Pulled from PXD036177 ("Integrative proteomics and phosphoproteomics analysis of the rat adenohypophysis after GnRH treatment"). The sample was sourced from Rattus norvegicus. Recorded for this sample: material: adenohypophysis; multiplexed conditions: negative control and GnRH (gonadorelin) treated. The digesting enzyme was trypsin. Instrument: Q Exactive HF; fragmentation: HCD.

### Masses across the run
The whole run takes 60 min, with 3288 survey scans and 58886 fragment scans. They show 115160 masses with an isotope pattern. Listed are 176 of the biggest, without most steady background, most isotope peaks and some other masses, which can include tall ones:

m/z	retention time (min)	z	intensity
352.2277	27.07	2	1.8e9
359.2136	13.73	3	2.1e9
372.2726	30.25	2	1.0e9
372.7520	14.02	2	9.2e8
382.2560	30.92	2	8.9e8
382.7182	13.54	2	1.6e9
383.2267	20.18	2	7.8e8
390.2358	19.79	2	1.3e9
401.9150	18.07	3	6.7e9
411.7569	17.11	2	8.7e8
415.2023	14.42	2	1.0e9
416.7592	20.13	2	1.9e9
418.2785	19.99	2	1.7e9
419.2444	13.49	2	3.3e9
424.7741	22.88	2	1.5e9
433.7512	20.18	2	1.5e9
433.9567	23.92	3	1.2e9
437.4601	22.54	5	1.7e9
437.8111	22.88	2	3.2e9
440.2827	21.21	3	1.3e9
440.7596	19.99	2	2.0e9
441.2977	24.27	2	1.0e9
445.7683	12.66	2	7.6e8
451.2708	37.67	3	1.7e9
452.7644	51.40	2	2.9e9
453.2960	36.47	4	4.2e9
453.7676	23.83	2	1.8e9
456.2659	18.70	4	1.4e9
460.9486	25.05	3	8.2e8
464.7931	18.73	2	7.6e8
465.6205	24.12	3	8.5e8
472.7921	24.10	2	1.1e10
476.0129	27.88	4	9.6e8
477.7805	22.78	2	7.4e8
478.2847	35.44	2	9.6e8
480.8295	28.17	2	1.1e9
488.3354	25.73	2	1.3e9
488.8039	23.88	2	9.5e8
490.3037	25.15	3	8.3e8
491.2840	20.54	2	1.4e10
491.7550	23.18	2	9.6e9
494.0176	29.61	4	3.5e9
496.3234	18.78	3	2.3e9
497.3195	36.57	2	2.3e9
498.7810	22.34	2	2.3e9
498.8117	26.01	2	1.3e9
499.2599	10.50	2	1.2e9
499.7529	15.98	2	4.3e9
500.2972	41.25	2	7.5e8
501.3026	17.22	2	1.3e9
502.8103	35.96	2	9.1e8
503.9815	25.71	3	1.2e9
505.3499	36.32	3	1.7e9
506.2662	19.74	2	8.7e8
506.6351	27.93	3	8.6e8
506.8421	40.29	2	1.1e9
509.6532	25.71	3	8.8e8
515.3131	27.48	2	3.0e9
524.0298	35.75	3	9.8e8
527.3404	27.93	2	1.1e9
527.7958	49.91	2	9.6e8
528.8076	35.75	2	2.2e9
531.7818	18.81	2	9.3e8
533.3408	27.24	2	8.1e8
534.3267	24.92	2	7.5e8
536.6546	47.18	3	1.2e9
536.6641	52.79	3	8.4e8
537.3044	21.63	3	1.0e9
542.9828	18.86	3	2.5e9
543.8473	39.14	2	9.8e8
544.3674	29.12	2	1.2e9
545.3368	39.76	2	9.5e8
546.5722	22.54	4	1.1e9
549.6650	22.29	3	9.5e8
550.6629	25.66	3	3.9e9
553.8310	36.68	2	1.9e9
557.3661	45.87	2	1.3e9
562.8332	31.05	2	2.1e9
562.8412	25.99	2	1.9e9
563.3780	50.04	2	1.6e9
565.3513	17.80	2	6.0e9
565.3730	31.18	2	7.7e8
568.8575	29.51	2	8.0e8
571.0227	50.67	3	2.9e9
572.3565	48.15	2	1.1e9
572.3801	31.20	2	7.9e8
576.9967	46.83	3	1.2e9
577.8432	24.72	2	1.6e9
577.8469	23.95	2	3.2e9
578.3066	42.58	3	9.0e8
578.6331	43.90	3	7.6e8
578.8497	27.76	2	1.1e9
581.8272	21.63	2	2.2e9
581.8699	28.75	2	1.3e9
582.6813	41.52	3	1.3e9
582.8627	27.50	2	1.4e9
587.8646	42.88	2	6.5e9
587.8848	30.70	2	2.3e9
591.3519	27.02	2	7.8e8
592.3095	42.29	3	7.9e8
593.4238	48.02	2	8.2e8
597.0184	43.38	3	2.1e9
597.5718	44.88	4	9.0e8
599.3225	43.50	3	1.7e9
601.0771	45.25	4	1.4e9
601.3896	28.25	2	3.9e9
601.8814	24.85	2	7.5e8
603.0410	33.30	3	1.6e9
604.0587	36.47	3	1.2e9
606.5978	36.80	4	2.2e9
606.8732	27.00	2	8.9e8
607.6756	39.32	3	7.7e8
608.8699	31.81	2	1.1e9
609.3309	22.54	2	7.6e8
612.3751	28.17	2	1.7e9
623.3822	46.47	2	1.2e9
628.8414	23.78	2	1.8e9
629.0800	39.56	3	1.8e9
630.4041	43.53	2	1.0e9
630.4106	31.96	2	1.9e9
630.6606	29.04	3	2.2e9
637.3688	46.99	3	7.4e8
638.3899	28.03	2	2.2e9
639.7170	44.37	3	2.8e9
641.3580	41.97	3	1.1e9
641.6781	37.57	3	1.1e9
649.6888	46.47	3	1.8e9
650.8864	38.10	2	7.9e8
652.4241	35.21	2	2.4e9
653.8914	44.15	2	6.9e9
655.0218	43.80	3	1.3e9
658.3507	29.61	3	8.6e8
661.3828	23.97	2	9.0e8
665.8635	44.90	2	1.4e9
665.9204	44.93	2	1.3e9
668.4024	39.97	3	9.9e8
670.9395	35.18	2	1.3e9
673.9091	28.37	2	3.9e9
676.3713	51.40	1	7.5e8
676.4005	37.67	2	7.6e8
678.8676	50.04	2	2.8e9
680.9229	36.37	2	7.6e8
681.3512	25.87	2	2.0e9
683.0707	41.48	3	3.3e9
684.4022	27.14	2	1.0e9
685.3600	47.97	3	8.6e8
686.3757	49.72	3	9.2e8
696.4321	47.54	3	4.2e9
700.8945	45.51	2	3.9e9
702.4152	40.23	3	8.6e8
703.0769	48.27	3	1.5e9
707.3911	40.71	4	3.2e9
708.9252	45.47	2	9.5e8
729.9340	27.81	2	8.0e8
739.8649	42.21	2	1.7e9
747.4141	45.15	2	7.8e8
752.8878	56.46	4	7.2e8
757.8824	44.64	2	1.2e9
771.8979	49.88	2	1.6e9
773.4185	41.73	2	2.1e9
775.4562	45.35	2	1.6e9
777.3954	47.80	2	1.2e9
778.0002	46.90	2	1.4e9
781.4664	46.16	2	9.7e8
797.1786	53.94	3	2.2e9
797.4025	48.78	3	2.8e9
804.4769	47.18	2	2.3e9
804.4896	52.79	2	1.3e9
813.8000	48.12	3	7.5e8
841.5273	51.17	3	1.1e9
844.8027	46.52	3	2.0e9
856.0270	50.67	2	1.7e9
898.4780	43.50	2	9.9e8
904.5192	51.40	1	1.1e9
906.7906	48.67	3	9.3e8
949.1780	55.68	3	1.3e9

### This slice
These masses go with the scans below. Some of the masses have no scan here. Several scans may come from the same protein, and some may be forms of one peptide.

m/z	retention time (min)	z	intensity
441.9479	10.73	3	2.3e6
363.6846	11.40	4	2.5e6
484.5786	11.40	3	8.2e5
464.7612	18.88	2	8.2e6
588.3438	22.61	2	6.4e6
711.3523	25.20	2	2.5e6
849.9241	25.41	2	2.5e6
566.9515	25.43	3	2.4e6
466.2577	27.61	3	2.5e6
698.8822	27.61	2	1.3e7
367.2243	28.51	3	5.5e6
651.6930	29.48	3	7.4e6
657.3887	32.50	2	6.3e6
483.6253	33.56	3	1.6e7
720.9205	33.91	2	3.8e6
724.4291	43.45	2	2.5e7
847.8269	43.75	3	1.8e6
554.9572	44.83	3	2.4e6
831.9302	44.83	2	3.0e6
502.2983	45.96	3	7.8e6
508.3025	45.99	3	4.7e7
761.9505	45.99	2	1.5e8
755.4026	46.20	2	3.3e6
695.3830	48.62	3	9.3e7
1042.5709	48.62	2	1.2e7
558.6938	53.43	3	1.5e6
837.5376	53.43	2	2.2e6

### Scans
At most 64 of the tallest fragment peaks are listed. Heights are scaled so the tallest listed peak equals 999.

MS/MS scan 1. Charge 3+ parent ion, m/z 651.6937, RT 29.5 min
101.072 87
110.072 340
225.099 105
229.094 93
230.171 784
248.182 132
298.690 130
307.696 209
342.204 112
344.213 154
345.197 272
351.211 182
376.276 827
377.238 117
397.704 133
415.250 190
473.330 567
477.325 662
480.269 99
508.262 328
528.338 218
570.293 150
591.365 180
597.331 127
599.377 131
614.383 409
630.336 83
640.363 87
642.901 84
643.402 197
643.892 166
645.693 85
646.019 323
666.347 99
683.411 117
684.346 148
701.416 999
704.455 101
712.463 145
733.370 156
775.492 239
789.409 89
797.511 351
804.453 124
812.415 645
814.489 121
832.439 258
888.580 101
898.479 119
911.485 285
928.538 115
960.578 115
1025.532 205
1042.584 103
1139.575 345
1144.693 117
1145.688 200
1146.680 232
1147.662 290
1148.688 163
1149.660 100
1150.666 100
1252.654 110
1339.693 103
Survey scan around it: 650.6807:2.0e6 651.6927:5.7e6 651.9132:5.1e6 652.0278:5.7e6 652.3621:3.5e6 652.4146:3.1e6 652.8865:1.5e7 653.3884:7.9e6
Peak assignments: 101.07 [Q immonium] | 110.07 [H immonium] | 225.10 [int. SH] | 229.09 [int. NN] | 230.17 [whole tag] | 298.69 [y3-H2O++] | 307.70 [y3++] | 342.20 [y4-H2O++] | 351.21 [y4++] | 376.28 [y1] | 377.24 [b1] | 477.33 [y2] | 597.33 [b3] | 614.38 [y3] | 645.69 [p-H2O+++] | 646.02 [p-NH3+++] | 666.35 [b4-H2O] | 683.41 [y4-H2O] | 701.42 [y4] | 789.41 [b12++] | 812.42 [b5] | 814.49 [y5] | 911.49 [b6] | 928.54 [y6] | 1025.53 [b7] | 1042.58 [y7] | 1139.58 [b8] | 1252.65 [b9] | 1339.69 [b10]
Best candidate: [TMT6plex]-FYGSQVNNISHTK[TMT6plex], probability 99%
From: Actin nucleation-promoting factor WASL (rCG_28240, A6IE89)
Likely also present: [TMT6plex]-NAIAITNK[TMT6plex]/2 at m/z 651.91, with 415.25 [b2] | 528.34 [b3] | 591.37 [y3] | 599.38 [b4] | 704.46 [y4] | 775.49 [y5]

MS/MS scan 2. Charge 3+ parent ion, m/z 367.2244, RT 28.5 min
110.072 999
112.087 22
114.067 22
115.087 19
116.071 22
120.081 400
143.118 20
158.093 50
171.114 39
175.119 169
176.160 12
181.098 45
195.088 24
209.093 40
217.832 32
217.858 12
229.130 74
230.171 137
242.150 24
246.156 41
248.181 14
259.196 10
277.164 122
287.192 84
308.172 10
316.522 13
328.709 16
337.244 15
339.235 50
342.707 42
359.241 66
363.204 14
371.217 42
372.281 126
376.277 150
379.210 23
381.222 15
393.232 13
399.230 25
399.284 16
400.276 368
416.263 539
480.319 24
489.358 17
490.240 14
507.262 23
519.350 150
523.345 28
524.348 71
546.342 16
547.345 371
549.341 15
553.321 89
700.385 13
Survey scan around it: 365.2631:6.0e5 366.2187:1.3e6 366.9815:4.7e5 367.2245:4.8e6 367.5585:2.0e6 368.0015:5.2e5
Peak assignments: 110.07 [H immonium] | 112.09 [R-NH3 immonium] | 120.08 [F immonium] | 143.12 [int. GL-CO] | 158.09 [y1-NH3] | 171.11 [int. GL] | 175.12 [y1] | 195.09 [int. HG] | 229.13 [y2-NH3] | 230.17 [whole tag] | 242.15 [int. GLA] | 246.16 [y2] | 259.20 [a1] | 277.16 [y5++] | 287.19 [b1] | 308.17 [int. HGL] | 342.71 [b4++] | 359.24 [y3] | 371.22 [b5++] | 372.28 [a2] | 379.21 [int. HGLA] | 400.28 [b2] | 416.26 [y4] | 519.35 [a3] | 547.35 [b3] | 553.32 [y5] | 700.39 [y6]
Best candidate: [TMT6plex]-GLFHGLAR, probability 99%
From: Small ribosomal subunit protein uS5m (Mrps5, D3ZYT2)

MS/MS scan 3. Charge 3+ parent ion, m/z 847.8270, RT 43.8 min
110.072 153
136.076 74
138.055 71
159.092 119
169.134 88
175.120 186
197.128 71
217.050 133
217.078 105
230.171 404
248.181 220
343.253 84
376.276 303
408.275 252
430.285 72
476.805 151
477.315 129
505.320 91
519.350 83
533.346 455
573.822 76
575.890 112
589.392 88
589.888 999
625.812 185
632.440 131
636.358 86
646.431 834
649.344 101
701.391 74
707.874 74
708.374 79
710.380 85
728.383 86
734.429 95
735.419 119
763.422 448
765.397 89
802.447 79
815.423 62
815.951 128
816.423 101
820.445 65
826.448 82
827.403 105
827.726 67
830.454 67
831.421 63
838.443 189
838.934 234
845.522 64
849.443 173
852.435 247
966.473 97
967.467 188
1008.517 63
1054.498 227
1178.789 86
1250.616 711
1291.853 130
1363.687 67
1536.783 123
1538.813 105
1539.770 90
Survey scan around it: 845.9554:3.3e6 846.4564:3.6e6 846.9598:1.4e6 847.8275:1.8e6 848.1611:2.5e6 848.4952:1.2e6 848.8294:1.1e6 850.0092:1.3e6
Peak assignments: 110.07 [H immonium] | 169.13 [int. PV-CO] | 197.13 [int. PV] | 230.17 [whole tag] | 343.25 [b1] | 376.28 [y1] | 408.28 [b3++] | 476.81 [b4++] | 505.32 [y2] | 533.35 [b5++] | 589.89 [b6++] | 625.81 [y9++] | 636.36 [y3] | 646.43 [b7++] | 765.40 [y4] | 845.52 [b11++] | 852.44 [y5] | 967.47 [y6] | 1054.50 [y7] | 1250.62 [y9] | 1291.85 [b7] | 1363.69 [y10]
Best candidate: [TMT6plex]-LK[TMT6plex]DHLLIPVSN[Deamidated]SEMEK[TMT6plex], probability 98%
From: N(G),N(G)-dimethylarginine dimethylaminohydrolase 1 (Ddah1, O08557)

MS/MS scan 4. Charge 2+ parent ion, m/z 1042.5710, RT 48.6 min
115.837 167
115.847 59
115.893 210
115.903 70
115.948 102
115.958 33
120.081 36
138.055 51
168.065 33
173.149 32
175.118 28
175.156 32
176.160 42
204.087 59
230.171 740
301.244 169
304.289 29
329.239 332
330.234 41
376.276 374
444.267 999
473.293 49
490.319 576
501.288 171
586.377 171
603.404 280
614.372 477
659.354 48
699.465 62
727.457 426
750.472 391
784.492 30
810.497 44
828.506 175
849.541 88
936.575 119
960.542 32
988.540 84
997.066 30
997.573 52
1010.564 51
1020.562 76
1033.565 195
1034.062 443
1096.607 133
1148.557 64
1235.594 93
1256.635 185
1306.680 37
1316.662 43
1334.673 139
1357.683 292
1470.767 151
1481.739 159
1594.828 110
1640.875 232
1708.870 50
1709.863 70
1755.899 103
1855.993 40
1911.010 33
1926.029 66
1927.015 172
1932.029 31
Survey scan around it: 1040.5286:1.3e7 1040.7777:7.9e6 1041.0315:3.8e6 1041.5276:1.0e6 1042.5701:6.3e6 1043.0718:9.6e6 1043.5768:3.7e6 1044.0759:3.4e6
Peak assignments: 120.08 [F immonium] | 230.17 [whole tag] | 301.24 [a1] | 329.24 [b1] | 376.28 [y1] | 444.27 [b2] | 473.29 [a3] | 490.32 [y2] | 501.29 [b3] | 586.38 [y3-NH3] | 603.40 [y3] | 614.37 [b4] | 699.47 [a5] | 727.46 [b5] | 750.47 [y4] | 810.50 [b6-H2O] | 828.51 [b6] | 849.54 [y5] | 936.58 [y6] | 960.54 [a7] | 988.54 [b7] | 1033.57 [p-H2O++] | 1034.06 [p-NH3++] | 1096.61 [y7] | 1148.56 [b8] | 1235.59 [b9] | 1256.64 [y8] | 1306.68 [a10] | 1316.66 [b10-H2O] | 1334.67 [b10] | 1357.68 [y9] | 1470.77 [y10] | 1481.74 [b11] | 1594.83 [b12] | 1640.88 [y12] | 1708.87 [b13] | 1709.86 [b13 iso1] | 1755.90 [y13]
Best candidate: [TMT6plex]-VDGLLTC[Carbamidomethyl]C[Carbamidomethyl]SVFINK[TMT6plex], probability 99%
From: N(G),N(G)-dimethylarginine dimethylaminohydrolase 1 (Ddah1, O08557)

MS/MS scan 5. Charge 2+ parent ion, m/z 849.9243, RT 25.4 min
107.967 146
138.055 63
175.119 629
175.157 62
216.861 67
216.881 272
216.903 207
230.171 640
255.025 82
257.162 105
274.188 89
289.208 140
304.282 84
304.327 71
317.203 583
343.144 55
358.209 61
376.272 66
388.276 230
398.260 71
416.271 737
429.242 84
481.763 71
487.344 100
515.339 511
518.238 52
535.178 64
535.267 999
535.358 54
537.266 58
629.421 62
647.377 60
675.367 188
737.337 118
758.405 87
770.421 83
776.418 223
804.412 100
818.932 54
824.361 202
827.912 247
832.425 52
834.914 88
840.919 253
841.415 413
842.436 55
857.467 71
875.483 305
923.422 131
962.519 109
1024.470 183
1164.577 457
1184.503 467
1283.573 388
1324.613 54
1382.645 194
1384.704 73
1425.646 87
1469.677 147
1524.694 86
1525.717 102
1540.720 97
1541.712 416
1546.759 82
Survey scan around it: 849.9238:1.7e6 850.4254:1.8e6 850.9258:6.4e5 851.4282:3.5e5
Peak assignments: 175.12 [y1] | 230.17 [whole tag] | 257.16 [y2-NH3] | 274.19 [y2] | 289.21 [a1] | 317.20 [b1] | 358.21 [y3-NH3] | 388.28 [a2] | 398.26 [b2-H2O] | 416.27 [b2] | 487.34 [a3] | 515.34 [b3] | 518.24 [y4-NH3] | 535.27 [y4] | 647.38 [a4] | 675.37 [b4] | 758.41 [b5-H2O] | 776.42 [b5] | 824.36 [y7] | 840.92 [p-H2O++] | 841.42 [p-NH3++] | 857.47 [b6-H2O] | 875.48 [b6] | 923.42 [y8] | 962.52 [b7] | 1024.47 [y9] | 1164.58 [b9] | 1184.50 [y10] | 1283.57 [y11] | 1324.61 [b10] | 1382.65 [y12] | 1425.65 [b11]
Best candidate: [TMT6plex]-SVVC[Carbamidomethyl]TVSSDC[Carbamidomethyl]TVR, probability 99%
From: F-box and WD-40 domain protein 17 (Fbxw17, D3Z9G1)

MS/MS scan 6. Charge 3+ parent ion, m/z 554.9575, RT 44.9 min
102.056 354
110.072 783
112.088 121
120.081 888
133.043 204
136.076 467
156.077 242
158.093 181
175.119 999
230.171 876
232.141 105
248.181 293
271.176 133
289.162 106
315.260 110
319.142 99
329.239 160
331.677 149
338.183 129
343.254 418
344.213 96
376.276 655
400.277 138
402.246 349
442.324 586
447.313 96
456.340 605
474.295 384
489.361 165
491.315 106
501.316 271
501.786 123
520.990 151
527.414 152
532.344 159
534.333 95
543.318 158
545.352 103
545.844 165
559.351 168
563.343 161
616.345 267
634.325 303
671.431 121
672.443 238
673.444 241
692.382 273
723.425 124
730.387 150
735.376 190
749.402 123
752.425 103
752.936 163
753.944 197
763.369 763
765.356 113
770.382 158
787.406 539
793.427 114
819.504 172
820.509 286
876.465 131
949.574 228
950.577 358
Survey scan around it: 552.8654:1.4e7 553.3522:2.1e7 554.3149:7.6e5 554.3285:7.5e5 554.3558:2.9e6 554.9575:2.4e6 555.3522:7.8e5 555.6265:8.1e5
Peak assignments: 102.06 [E immonium] | 112.09 [R-NH3 immonium] | 133.04 [C(cam) immonium] | 158.09 [y1-NH3] | 175.12 [y1] | 230.17 [whole tag] | 289.16 [y2] | 315.26 [a1] | 343.25 [b1] | 402.25 [y3] | 474.30 [b2] | 501.32 [y4] | 616.35 [y5] | 634.33 [b3] | 730.39 [y6] | 735.38 [a4] | 763.37 [b4] | 770.38 [y7-NH3] | 787.41 [y7]
Best candidate: [TMT6plex]-LMC[Carbamidomethyl]ELGNDVINR, probability 99%
From: Arf-GAP with coiled-coil, ANK repeat and PH domain-containing protein 2 (Acap2, Q5FVC7)

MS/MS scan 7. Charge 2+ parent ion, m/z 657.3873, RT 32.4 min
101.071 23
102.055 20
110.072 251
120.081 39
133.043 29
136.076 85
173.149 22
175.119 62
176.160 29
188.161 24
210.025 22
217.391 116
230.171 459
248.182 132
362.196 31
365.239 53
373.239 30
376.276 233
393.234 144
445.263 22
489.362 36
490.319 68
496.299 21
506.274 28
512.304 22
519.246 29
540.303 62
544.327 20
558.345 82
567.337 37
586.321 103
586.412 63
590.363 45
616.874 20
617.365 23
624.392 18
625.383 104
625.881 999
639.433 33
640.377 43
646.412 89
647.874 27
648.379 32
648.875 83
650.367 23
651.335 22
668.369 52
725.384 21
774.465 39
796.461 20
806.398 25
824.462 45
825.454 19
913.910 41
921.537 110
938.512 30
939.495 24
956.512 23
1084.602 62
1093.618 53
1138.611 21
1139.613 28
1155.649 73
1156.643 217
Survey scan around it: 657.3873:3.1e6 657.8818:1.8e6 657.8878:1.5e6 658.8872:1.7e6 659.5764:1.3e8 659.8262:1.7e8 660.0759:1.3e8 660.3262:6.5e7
Peak assignments: 101.07 [Q immonium] | 120.08 [F immonium] | 136.08 [Y immonium] | 230.17 [whole tag] | 365.24 [a1] | 376.28 [y1] | 393.23 [b1] | 490.32 [y2] | 512.30 [a2] | 540.30 [b2] | 646.41 [y4] | 648.38 [p-H2O++] | 648.88 [p-NH3++] | 651.34 [b3-NH3] | 668.37 [b3] | 725.38 [b4] | 774.47 [y5] | 796.46 [a5] | 824.46 [b5] | 921.54 [y6]
Best candidate: [TMT6plex]-YFQGVNK[TMT6plex], probability 99%
From: Beta-glucuronidase (Gusb, P06760)

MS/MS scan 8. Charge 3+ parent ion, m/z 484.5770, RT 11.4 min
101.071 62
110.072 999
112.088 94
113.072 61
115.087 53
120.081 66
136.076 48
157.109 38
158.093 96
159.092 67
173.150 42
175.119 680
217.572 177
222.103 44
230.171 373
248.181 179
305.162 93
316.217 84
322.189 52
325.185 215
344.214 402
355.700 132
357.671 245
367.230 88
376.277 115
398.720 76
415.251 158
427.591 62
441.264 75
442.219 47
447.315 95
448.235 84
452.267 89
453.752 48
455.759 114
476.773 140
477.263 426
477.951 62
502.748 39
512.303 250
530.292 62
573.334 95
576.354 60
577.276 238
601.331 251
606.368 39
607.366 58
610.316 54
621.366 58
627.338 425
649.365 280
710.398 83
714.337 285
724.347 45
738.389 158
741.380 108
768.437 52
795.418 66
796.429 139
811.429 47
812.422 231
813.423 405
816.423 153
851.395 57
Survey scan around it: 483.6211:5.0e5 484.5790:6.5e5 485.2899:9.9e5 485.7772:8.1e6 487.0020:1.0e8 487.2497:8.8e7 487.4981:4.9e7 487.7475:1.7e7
Peak assignments: 101.07 [Q immonium] | 110.07 [H immonium] | 112.09 [R-NH3 immonium] | 157.11 [y1-H2O] | 158.09 [y1-NH3] | 159.09 [W immonium] | 175.12 [y1] | 230.17 [whole tag] | 357.67 [y5++] | 415.25 [b2] | 448.24 [y3] | 502.75 [b6++] | 573.33 [a3] | 577.28 [y4] | 601.33 [b3] | 710.40 [a4] | 714.34 [y5] | 738.39 [b4] | 851.40 [y6]
Best candidate: [TMT6plex]-GQWHHEC[Carbamidomethyl]IR, probability 99%
From: Secretory phospholipase A2 receptor (Pla2r1, F1M495)

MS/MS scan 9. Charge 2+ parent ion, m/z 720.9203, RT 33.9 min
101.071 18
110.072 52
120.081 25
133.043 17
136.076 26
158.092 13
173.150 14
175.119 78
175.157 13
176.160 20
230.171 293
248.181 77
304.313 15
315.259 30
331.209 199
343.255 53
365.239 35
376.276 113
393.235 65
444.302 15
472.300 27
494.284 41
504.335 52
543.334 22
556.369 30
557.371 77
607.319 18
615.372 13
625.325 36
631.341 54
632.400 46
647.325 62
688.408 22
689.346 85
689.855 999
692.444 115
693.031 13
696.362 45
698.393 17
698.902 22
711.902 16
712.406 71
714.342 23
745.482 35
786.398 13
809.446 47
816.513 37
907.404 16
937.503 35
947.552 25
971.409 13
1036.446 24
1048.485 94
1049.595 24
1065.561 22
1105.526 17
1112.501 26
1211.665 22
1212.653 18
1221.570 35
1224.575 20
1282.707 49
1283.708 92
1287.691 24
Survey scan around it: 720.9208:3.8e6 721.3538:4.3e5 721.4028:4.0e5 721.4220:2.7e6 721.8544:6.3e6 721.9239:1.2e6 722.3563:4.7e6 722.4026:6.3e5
Peak assignments: 101.07 [Q immonium] | 136.08 [Y immonium] | 230.17 [whole tag] | 365.24 [a1] | 376.28 [y1] | 393.24 [b1] | 494.28 [b2] | 504.34 [y2] | 607.32 [b3-H2O] | 615.37 [y3-NH3] | 625.33 [b3] | 632.40 [y3] | 696.36 [b4] | 712.41 [p-NH3++] | 745.48 [y4] | 809.45 [b5] | 816.51 [y5] | 937.50 [b6] | 947.55 [y6] | 1065.56 [b7]
Best candidate: [TMT6plex]-YTMALQQK[TMT6plex], probability 99%
From: Anaphase promoting complex subunit 7 (Anapc7, D3ZIT4)
Likely also present: [TMT6plex]-LEAM[Oxidation]C[Carbamidomethyl]FDGVR/2 at m/z 721.85, with 175.12 [y1] | 331.21 [y3] | 472.30 [b2] | 543.33 [b3] | 971.41 [y8] | 1112.50 [b7]

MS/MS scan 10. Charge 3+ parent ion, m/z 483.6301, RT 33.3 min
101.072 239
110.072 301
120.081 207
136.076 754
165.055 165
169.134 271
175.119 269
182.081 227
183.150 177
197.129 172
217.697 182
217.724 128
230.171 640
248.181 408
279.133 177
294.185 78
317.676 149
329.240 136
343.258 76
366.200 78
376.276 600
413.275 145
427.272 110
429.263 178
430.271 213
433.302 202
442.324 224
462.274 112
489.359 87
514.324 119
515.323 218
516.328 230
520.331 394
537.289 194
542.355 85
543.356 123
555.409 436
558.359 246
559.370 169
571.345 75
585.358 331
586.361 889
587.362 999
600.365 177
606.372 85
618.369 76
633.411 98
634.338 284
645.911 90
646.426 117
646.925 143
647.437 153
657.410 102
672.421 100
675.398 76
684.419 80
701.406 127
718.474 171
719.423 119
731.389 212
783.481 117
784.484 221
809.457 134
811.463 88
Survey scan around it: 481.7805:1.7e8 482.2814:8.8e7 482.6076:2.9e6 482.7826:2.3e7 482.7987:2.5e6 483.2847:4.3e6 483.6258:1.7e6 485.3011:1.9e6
Peak assignments: 230.17 [whole tag] | 376.28 [y1] | 433.30 [y2] | 520.33 [y3] | 600.37 [b4-H2O] | 618.37 [b4] | 633.41 [y4] | 701.41 [b5-H2O] | 719.42 [b5]
Best candidate: [TMT6plex]-SITSTPLSGK[TMT6plex], probability 90%
From: Ankycorbin (Rai14, Q5U312)

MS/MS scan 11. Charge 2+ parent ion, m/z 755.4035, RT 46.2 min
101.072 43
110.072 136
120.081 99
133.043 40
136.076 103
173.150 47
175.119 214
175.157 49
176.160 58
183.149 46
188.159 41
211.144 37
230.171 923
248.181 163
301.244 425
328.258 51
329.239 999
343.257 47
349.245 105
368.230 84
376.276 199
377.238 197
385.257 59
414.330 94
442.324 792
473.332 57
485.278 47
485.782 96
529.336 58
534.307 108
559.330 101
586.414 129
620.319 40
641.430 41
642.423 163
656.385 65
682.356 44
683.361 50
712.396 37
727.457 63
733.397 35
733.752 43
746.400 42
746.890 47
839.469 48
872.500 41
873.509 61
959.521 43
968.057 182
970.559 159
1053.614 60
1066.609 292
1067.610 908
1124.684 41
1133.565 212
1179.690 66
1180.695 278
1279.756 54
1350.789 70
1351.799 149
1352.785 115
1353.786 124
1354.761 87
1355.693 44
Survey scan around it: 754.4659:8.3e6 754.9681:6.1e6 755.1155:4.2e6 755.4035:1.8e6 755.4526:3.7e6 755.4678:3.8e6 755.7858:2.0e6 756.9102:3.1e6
Peak assignments: 120.08 [F immonium] | 175.12 [y1] | 230.17 [whole tag] | 349.25 [a1] | 377.24 [b1] | 620.32 [y5] | 656.39 [b4-H2O] | 746.40 [p-H2O++] | 746.89 [p-NH3++] | 959.52 [b7-H2O] | 1133.57 [y10]
Best candidate: [TMT6plex]-FPSISESLMNR, probability 90%
From: Rho guanine nucleotide exchange factor 11 (Arhgef11, Q9ES67)
Likely also present: [TMT6plex]-VLPPPAGYVPIR/2 at m/z 754.47, with 385.26 [y3] | 442.32 [b2] | 872.50 [y8] | 1066.61 [y10] | 1179.69 [y11]

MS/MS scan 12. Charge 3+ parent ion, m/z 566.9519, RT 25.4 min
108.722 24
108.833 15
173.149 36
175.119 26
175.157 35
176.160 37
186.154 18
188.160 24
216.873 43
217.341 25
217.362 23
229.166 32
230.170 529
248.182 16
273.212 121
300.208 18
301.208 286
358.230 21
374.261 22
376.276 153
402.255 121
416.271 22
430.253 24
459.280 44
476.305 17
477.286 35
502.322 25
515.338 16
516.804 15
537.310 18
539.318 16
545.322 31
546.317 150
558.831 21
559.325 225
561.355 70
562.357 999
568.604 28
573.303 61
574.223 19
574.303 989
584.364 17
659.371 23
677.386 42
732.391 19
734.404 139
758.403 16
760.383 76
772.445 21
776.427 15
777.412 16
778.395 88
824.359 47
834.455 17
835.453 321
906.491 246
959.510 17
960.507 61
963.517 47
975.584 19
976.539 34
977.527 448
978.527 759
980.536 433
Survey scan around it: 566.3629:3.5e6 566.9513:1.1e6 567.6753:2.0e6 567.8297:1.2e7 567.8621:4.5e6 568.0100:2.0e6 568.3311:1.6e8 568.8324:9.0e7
The same neutral mass as scan 5, at another charge and at about the same time. The peaks in common include that scan's b2, b3, y1 and y7.
Peak assignments: 175.12 [y1] | 230.17 [whole tag] | 416.27 [b2] | 515.34 [b3] | 758.40 [b5-H2O] | 824.36 [y7]
Best candidate: [TMT6plex]-SVVC[Carbamidomethyl]TVSSDC[Carbamidomethyl]TVR, probability 90%
From: F-box and WD-40 domain protein 17 (Fbxw17, D3Z9G1)

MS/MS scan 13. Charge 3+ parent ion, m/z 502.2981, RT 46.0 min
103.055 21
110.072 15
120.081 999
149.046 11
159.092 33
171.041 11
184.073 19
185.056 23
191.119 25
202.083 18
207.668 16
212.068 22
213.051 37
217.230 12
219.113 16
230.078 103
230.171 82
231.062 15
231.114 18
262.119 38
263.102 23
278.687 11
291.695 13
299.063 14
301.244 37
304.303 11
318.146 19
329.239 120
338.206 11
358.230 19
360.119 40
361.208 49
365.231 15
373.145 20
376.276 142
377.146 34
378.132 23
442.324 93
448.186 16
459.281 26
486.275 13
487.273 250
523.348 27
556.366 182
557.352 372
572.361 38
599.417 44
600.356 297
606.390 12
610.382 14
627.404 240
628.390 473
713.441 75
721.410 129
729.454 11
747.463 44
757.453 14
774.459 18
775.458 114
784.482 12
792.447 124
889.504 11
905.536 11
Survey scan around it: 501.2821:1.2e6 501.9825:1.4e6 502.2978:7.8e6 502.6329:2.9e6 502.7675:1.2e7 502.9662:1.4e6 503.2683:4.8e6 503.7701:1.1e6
Peak assignments: 120.08 [F immonium] | 230.17 [whole tag] | 231.11 [int. T[Dehydrated]F] | 358.23 [b2] | 361.21 [y4++] | 376.28 [y1] | 459.28 [a3] | 487.27 [b3] | 523.35 [y2] | 572.36 [a4] | 600.36 [b4] | 606.39 [y3] | 713.44 [b5] | 721.41 [y4] | 784.48 [b6] | 792.45 [y5] | 905.54 [y6]
Best candidate: [TMT6plex]-GAEILADT[Dehydrated]FK[TMT6plex], probability 80%; [TMT6plex]-GAEILAD[Dehydrated]TFK[TMT6plex], probability 10%
These differ only in where the modification sits.
From: N(G),N(G)-dimethylarginine dimethylaminohydrolase 1 (Ddah1, O08557)

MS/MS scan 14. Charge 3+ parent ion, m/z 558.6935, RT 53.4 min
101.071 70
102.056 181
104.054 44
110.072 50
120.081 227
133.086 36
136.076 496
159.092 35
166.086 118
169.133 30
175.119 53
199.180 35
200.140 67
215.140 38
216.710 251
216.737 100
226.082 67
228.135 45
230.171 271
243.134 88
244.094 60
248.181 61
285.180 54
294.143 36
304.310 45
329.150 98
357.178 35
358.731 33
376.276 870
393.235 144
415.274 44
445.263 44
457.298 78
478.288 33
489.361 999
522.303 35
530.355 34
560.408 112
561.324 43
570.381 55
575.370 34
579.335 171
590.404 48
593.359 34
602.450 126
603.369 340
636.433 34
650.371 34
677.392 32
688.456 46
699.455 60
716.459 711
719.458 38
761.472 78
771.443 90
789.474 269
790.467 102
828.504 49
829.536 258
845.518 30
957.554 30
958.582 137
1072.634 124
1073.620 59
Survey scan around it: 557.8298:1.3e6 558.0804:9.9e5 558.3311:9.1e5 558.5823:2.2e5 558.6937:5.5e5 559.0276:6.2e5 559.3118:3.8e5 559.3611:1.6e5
Peak assignments: 102.06 [E immonium] | 136.08 [Y immonium] | 200.14 [int. NI-CO] | 215.14 [int. LE-CO] | 226.08 [int. EN-H2O] | 228.14 [int. NI] | 230.17 [whole tag] | 243.13 [int. LE] | 244.09 [int. EN] | 357.18 [int. LEN] | 376.28 [y1] | 393.24 [b1] | 489.36 [y2] | 575.37 [a3] | 602.45 [y3] | 603.37 [b3] | 688.46 [a4] | 699.46 [y4-NH3] | 716.46 [b4] | 828.50 [y5-NH3] | 829.54 [b5] | 845.52 [y5] | 958.58 [b6] | 1072.63 [b7]
Best candidate: [TMT6plex]-YPLLLENIIK[TMT6plex], probability 99%
From: Rho guanine nucleotide exchange factor 11 (Arhgef11, Q9ES67)

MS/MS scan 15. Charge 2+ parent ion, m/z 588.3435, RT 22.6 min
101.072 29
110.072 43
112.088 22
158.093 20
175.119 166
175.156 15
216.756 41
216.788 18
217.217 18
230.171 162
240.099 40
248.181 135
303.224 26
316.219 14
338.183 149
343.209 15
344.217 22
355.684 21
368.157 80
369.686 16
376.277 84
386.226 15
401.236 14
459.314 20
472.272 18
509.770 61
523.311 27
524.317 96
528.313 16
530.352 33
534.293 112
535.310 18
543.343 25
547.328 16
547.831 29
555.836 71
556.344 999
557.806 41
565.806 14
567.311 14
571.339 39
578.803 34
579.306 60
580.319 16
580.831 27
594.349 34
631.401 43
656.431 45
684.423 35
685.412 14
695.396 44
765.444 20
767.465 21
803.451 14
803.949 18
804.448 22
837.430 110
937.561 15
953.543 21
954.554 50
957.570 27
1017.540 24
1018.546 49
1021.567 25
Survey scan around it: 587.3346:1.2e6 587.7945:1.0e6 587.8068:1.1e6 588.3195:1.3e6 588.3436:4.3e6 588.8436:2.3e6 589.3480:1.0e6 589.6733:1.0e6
Peak assignments: 112.09 [R-NH3 immonium] | 158.09 [y1-NH3] | 175.12 [y1] | 230.17 [whole tag] | 316.22 [a1] | 344.22 [b1] | 401.24 [b2] | 472.27 [b3] | 543.34 [a4] | 556.34 [p-CH4SO++] | 571.34 [b4] | 656.43 [a5] | 684.42 [b5] | 767.47 [b6-CH4SO]
Best candidate: [TMT6plex]-NGAVIM[Oxidation]AVR, probability 90%
From: Peroxiredoxin-like 2A (Prxl2a, Q6AXX6)

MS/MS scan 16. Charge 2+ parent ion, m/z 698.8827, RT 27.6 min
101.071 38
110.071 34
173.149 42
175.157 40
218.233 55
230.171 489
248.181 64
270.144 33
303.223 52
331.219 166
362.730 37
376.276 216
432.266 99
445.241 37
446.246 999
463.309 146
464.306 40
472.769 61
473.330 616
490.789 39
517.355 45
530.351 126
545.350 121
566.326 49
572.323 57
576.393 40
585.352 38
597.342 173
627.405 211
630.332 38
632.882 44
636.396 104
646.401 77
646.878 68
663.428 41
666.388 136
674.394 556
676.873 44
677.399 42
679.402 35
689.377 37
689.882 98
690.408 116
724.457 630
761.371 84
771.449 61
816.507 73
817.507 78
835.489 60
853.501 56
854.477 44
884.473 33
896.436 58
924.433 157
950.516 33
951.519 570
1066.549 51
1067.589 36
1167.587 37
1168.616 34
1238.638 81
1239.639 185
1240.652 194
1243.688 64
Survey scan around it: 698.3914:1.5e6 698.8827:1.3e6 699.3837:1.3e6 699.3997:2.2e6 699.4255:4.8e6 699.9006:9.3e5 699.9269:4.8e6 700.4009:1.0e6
Peak assignments: 230.17 [whole tag] | 303.22 [a1] | 331.22 [b1] | 376.28 [y1] | 446.25 [b2] | 473.33 [y2] | 630.33 [b4] | 636.40 [y3] | 689.88 [p-H2O++] | 761.37 [b5] | 896.44 [a6] | 924.43 [b6] | 951.52 [y6] | 1066.55 [y7]
Best candidate: [TMT6plex]-TDPSMYPK[TMT6plex], probability 99%
From: Beta-glucuronidase (Gusb, P06760)
Likely also present: [TMT6plex]-TTIEPPPGK[TMT6plex]/2 at m/z 699.43, with 432.27 [b2] | 530.35 [y3] | 545.35 [b3] | 627.41 [y4] | 674.39 [b4] | 724.46 [y5] | 771.45 [b5] | 853.50 [y6]

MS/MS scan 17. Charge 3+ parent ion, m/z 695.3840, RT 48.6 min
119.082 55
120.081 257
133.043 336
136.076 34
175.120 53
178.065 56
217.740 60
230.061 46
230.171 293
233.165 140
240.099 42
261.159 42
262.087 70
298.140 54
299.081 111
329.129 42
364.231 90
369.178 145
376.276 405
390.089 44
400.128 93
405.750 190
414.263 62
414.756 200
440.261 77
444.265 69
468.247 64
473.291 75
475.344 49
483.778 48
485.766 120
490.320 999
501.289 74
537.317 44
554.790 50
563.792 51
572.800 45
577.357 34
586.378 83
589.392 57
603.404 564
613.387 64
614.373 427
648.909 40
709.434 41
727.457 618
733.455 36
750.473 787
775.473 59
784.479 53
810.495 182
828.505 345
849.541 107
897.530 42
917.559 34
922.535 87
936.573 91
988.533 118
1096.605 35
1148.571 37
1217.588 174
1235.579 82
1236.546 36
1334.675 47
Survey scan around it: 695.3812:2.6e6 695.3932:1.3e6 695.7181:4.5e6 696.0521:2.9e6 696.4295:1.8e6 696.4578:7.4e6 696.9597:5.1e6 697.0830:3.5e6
Same neutral mass as scan 4, at another charge and at about the same time. Shared peaks include that scan's b10, y1, y2, y3, y4, y5, y6 and y7.
Peak assignments: 120.08 [F immonium] | 133.04 [C(cam) immonium] | 230.17 [whole tag] | 233.17 [int. FI-CO] | 261.16 [int. FI] | 262.09 [int. TC[Carbamidomethyl]] | 376.28 [y1] | 444.27 [b2] | 473.29 [a3] | 490.32 [y2] | 501.29 [b3] | 586.38 [y3-NH3] | 603.40 [y3] | 614.37 [b4] | 727.46 [b5] | 750.47 [y4] | 810.50 [b6-H2O] | 828.51 [b6] | 849.54 [y5] | 936.57 [y6] | 988.53 [b7] | 1096.61 [y7] | 1148.57 [b8] | 1217.59 [b9-H2O] | 1334.68 [b10]
Best candidate: [TMT6plex]-VDGLLTC[Carbamidomethyl]C[Carbamidomethyl]SVFINK[TMT6plex], probability 99%
From: N(G),N(G)-dimethylarginine dimethylaminohydrolase 1 (Ddah1, O08557)

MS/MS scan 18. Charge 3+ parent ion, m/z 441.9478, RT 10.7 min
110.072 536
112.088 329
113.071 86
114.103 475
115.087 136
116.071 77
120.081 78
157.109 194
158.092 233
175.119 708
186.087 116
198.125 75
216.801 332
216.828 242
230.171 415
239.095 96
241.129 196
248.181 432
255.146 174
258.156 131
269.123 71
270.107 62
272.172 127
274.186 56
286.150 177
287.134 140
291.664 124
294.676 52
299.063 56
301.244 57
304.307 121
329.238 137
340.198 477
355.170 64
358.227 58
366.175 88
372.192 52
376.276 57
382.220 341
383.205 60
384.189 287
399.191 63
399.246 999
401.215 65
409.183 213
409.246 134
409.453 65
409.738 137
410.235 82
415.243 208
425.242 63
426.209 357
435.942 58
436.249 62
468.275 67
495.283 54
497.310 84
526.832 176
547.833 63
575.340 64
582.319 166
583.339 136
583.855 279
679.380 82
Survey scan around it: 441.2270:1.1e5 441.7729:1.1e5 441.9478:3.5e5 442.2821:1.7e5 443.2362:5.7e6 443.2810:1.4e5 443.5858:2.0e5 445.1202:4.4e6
Peak assignments: 110.07 [H immonium] | 112.09 [R-NH3 immonium] | 157.11 [y1-H2O] | 158.09 [y1-NH3] | 175.12 [y1] | 230.17 [whole tag] | 255.15 [y2-NH3] | 272.17 [y2] | 291.66 [b3++] | 435.94 [p-H2O+++] | 468.28 [b2] | 497.31 [y6++] | 526.83 [b5++] | 582.32 [b3]
Best candidate: [TMT6plex]-THNLK[TMT6plex]PR, probability 90%
From: Putative monooxygenase p33MONOX (P33monox, Q5U2R6)

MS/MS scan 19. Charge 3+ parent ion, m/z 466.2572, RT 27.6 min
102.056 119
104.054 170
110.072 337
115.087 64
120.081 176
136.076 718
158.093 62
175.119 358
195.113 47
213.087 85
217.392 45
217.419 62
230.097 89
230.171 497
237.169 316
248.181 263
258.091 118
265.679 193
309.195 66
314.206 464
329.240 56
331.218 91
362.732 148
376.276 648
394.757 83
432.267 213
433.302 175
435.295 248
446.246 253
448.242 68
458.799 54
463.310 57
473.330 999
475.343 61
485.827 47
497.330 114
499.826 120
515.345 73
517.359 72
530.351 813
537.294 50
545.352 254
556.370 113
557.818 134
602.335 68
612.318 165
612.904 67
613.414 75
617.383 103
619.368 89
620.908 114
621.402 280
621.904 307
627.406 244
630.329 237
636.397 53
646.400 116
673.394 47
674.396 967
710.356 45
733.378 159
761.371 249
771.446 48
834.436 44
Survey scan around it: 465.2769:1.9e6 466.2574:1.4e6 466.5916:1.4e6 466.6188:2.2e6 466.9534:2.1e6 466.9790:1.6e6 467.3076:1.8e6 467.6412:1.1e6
Same neutral mass as scan 16, in a different charge state and at about the same time. Shared peaks include that scan's b1, b2, b4, b5, y1, y2 and y3.
Peak assignments: 104.05 [M immonium] | 136.08 [Y immonium] | 230.17 [whole tag] | 237.17 [y2++] | 331.22 [b1] | 376.28 [y1] | 446.25 [b2] | 473.33 [y2] | 602.34 [a4] | 612.32 [b4-H2O] | 619.37 [y3-NH3] | 630.33 [b4] | 636.40 [y3] | 733.38 [a5] | 761.37 [b5]
Best candidate: [TMT6plex]-TDPSMYPK[TMT6plex], probability 99%
From: Beta-glucuronidase (Gusb, P06760)
Likely also present: [TMT6plex]-TTIEPPPGK[TMT6plex]/3 at m/z 466.62, with 432.27 [b2] | 530.35 [y3] | 545.35 [b3] | 627.41 [y4] | 674.40 [b4] | 771.45 [b5]

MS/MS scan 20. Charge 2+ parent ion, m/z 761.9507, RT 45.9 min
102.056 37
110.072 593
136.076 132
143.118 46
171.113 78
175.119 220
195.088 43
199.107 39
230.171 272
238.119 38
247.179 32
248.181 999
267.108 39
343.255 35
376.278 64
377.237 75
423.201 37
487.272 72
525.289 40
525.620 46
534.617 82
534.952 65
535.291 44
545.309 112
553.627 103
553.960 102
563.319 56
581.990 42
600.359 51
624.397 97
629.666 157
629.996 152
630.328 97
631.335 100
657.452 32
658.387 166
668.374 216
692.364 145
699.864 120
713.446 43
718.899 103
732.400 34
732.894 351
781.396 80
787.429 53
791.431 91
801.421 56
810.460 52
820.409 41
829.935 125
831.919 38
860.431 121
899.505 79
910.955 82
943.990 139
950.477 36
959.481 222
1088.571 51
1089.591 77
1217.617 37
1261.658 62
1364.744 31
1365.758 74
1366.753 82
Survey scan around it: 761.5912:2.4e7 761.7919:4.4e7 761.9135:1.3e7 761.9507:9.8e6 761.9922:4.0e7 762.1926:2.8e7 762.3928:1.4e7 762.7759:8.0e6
Peak assignments: 102.06 [E immonium] | 230.17 [whole tag] | 376.28 [y1] | 487.27 [b3] | 600.36 [b4] | 624.40 [y3] | 713.45 [b5] | 810.46 [y5] | 899.51 [b7]
Best candidate: [TMT6plex]-GAEILADTFK[TMT6plex], probability 90%
From: N(G),N(G)-dimethylarginine dimethylaminohydrolase 1 (Ddah1, O08557)

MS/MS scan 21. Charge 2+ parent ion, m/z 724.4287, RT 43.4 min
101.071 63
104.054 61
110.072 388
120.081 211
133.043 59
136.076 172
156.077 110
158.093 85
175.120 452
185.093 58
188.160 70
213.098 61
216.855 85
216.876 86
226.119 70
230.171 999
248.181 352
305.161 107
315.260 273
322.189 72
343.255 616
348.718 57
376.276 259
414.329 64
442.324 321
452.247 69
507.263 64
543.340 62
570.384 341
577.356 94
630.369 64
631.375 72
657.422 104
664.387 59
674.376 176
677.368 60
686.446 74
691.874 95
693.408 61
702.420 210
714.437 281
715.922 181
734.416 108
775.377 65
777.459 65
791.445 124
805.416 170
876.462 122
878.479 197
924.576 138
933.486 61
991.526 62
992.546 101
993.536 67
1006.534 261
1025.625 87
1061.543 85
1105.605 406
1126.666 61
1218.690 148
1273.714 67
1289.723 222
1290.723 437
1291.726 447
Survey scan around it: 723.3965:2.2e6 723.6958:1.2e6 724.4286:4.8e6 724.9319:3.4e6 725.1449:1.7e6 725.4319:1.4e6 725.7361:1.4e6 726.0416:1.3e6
Peak assignments: 101.07 [Q immonium] | 120.08 [F immonium] | 158.09 [y1-NH3] | 175.12 [y1] | 230.17 [whole tag] | 305.16 [y2-NH3] | 315.26 [a1] | 322.19 [y2] | 343.26 [b1] | 414.33 [a2] | 442.32 [b2] | 507.26 [y4-NH3] | 570.38 [b3] | 657.42 [b4] | 686.45 [a5] | 714.44 [b5] | 715.92 [p-NH3++] | 734.42 [y6] | 791.45 [y7] | 878.48 [y8] | 924.58 [b7] | 1006.53 [y9] | 1025.63 [b8] | 1105.61 [y10] | 1126.67 [b9]
Best candidate: [TMT6plex]-LVQSGPLTTFR, probability 99%
From: Beta-glucuronidase (Gusb, P06760)

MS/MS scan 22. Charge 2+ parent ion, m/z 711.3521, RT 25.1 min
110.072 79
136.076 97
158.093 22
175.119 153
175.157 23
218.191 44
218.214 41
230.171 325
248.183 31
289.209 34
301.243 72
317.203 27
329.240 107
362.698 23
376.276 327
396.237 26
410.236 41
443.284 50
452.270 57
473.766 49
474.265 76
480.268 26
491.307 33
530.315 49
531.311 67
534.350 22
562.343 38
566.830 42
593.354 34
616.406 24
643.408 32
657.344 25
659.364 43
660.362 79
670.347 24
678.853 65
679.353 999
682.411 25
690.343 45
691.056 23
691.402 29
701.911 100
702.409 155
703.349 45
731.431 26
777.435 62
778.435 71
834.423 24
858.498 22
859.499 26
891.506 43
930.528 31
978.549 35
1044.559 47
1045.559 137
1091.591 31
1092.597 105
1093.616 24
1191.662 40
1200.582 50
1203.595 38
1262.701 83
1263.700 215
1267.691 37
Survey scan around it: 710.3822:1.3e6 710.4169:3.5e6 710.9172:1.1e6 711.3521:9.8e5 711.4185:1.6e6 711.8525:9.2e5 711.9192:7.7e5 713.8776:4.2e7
Peak assignments: 136.08 [Y immonium] | 158.09 [y1-NH3] | 175.12 [y1] | 230.17 [whole tag] | 289.21 [a1] | 317.20 [b1] | 452.27 [a2] | 480.27 [b2] | 593.35 [b3] | 679.35 [p-CH4SO++]
Best candidate: [TMT6plex]-SYLM[Oxidation]TNYER, probability 90%
From: gamma-glutamylcyclotransferase (Ggct, D3ZPV8)
Likely also present: [TMT6plex]-VNSLSQADK[TMT6plex]/2 at m/z 710.42, with 376.28 [y1] | 443.28 [b2] | 530.32 [b3] | 562.34 [y3] | 777.44 [y5] | 1044.56 [b8] | 1091.59 [y8]

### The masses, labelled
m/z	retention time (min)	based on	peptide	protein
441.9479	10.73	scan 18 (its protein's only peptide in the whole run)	[TMT6plex]-THNLK[TMT6plex]PR	P33monox (rests on one peptide)
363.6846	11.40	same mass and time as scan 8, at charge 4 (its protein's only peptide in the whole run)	[TMT6plex]-GQWHHEC[Carbamidomethyl]IR	Pla2r1 (rests on one peptide)
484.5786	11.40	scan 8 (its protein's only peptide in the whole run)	[TMT6plex]-GQWHHEC[Carbamidomethyl]IR	Pla2r1 (rests on one peptide)
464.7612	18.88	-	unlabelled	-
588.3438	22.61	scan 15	[TMT6plex]-NGAVIM[Oxidation]AVR	Prxl2a
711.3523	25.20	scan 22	[TMT6plex]-SYLM[Oxidation]TNYER	Ggct
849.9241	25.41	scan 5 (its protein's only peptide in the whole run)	[TMT6plex]-SVVC[Carbamidomethyl]TVSSDC[Carbamidomethyl]TVR	Fbxw17 (rests on one peptide)
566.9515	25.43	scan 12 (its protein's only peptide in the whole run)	[TMT6plex]-SVVC[Carbamidomethyl]TVSSDC[Carbamidomethyl]TVR	Fbxw17 (rests on one peptide)
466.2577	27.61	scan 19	[TMT6plex]-TDPSMYPK[TMT6plex]	Gusb
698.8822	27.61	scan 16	[TMT6plex]-TDPSMYPK[TMT6plex]	Gusb
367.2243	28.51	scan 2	[TMT6plex]-GLFHGLAR	Mrps5
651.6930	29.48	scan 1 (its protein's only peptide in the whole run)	[TMT6plex]-FYGSQVNNISHTK[TMT6plex]	Actin nucleation-promoting factor WASL (A6IE89) (rests on one peptide)
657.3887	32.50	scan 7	[TMT6plex]-YFQGVNK[TMT6plex]	Gusb
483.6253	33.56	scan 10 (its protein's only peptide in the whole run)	[TMT6plex]-SITSTPLSGK[TMT6plex]	Rai14 (rests on one peptide)
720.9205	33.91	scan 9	[TMT6plex]-YTMALQQK[TMT6plex]	Anapc7
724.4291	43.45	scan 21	[TMT6plex]-LVQSGPLTTFR	Gusb
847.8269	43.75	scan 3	[TMT6plex]-LK[TMT6plex]DHLLIPVSN[Deamidated]SEMEK[TMT6plex]	Ddah1
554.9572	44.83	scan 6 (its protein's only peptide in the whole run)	[TMT6plex]-LMC[Carbamidomethyl]ELGNDVINR	Acap2 (rests on one peptide)
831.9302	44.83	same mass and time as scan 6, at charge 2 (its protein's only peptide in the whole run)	[TMT6plex]-LMC[Carbamidomethyl]ELGNDVINR	Acap2 (rests on one peptide)
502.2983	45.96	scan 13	[TMT6plex]-GAEILADT[Dehydrated]FK[TMT6plex] (site uncertain)	Ddah1
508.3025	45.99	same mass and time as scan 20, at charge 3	[TMT6plex]-GAEILADTFK[TMT6plex]	Ddah1
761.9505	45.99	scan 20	[TMT6plex]-GAEILADTFK[TMT6plex]	Ddah1
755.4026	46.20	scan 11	[TMT6plex]-FPSISESLMNR	Arhgef11
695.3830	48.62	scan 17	[TMT6plex]-VDGLLTC[Carbamidomethyl]C[Carbamidomethyl]SVFINK[TMT6plex]	Ddah1
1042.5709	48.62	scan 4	[TMT6plex]-VDGLLTC[Carbamidomethyl]C[Carbamidomethyl]SVFINK[TMT6plex]	Ddah1
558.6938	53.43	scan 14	[TMT6plex]-YPLLLENIIK[TMT6plex]	Arhgef11
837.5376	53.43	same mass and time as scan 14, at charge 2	[TMT6plex]-YPLLLENIIK[TMT6plex]	Arhgef11

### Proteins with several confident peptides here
- Scans 3, 4, 13, 17 and 20: 3 peptides of N(G),N(G)-dimethylarginine dimethylaminohydrolase 1 (Ddah1, O08557). These scans cover residues 150-159 and 252-281 of its 285 residues.
- Scans 7, 16, 19 and 21: 3 peptides of Beta-glucuronidase (Gusb, P06760). These scans cover residues 156-166, 189-196 and 340-346 of its 648 residues.
- Scans 11 and 14: 2 peptides of Rho guanine nucleotide exchange factor 11 (Arhgef11, Q9ES67). These scans cover residues 247-257 and 893-902 of its 1527 residues.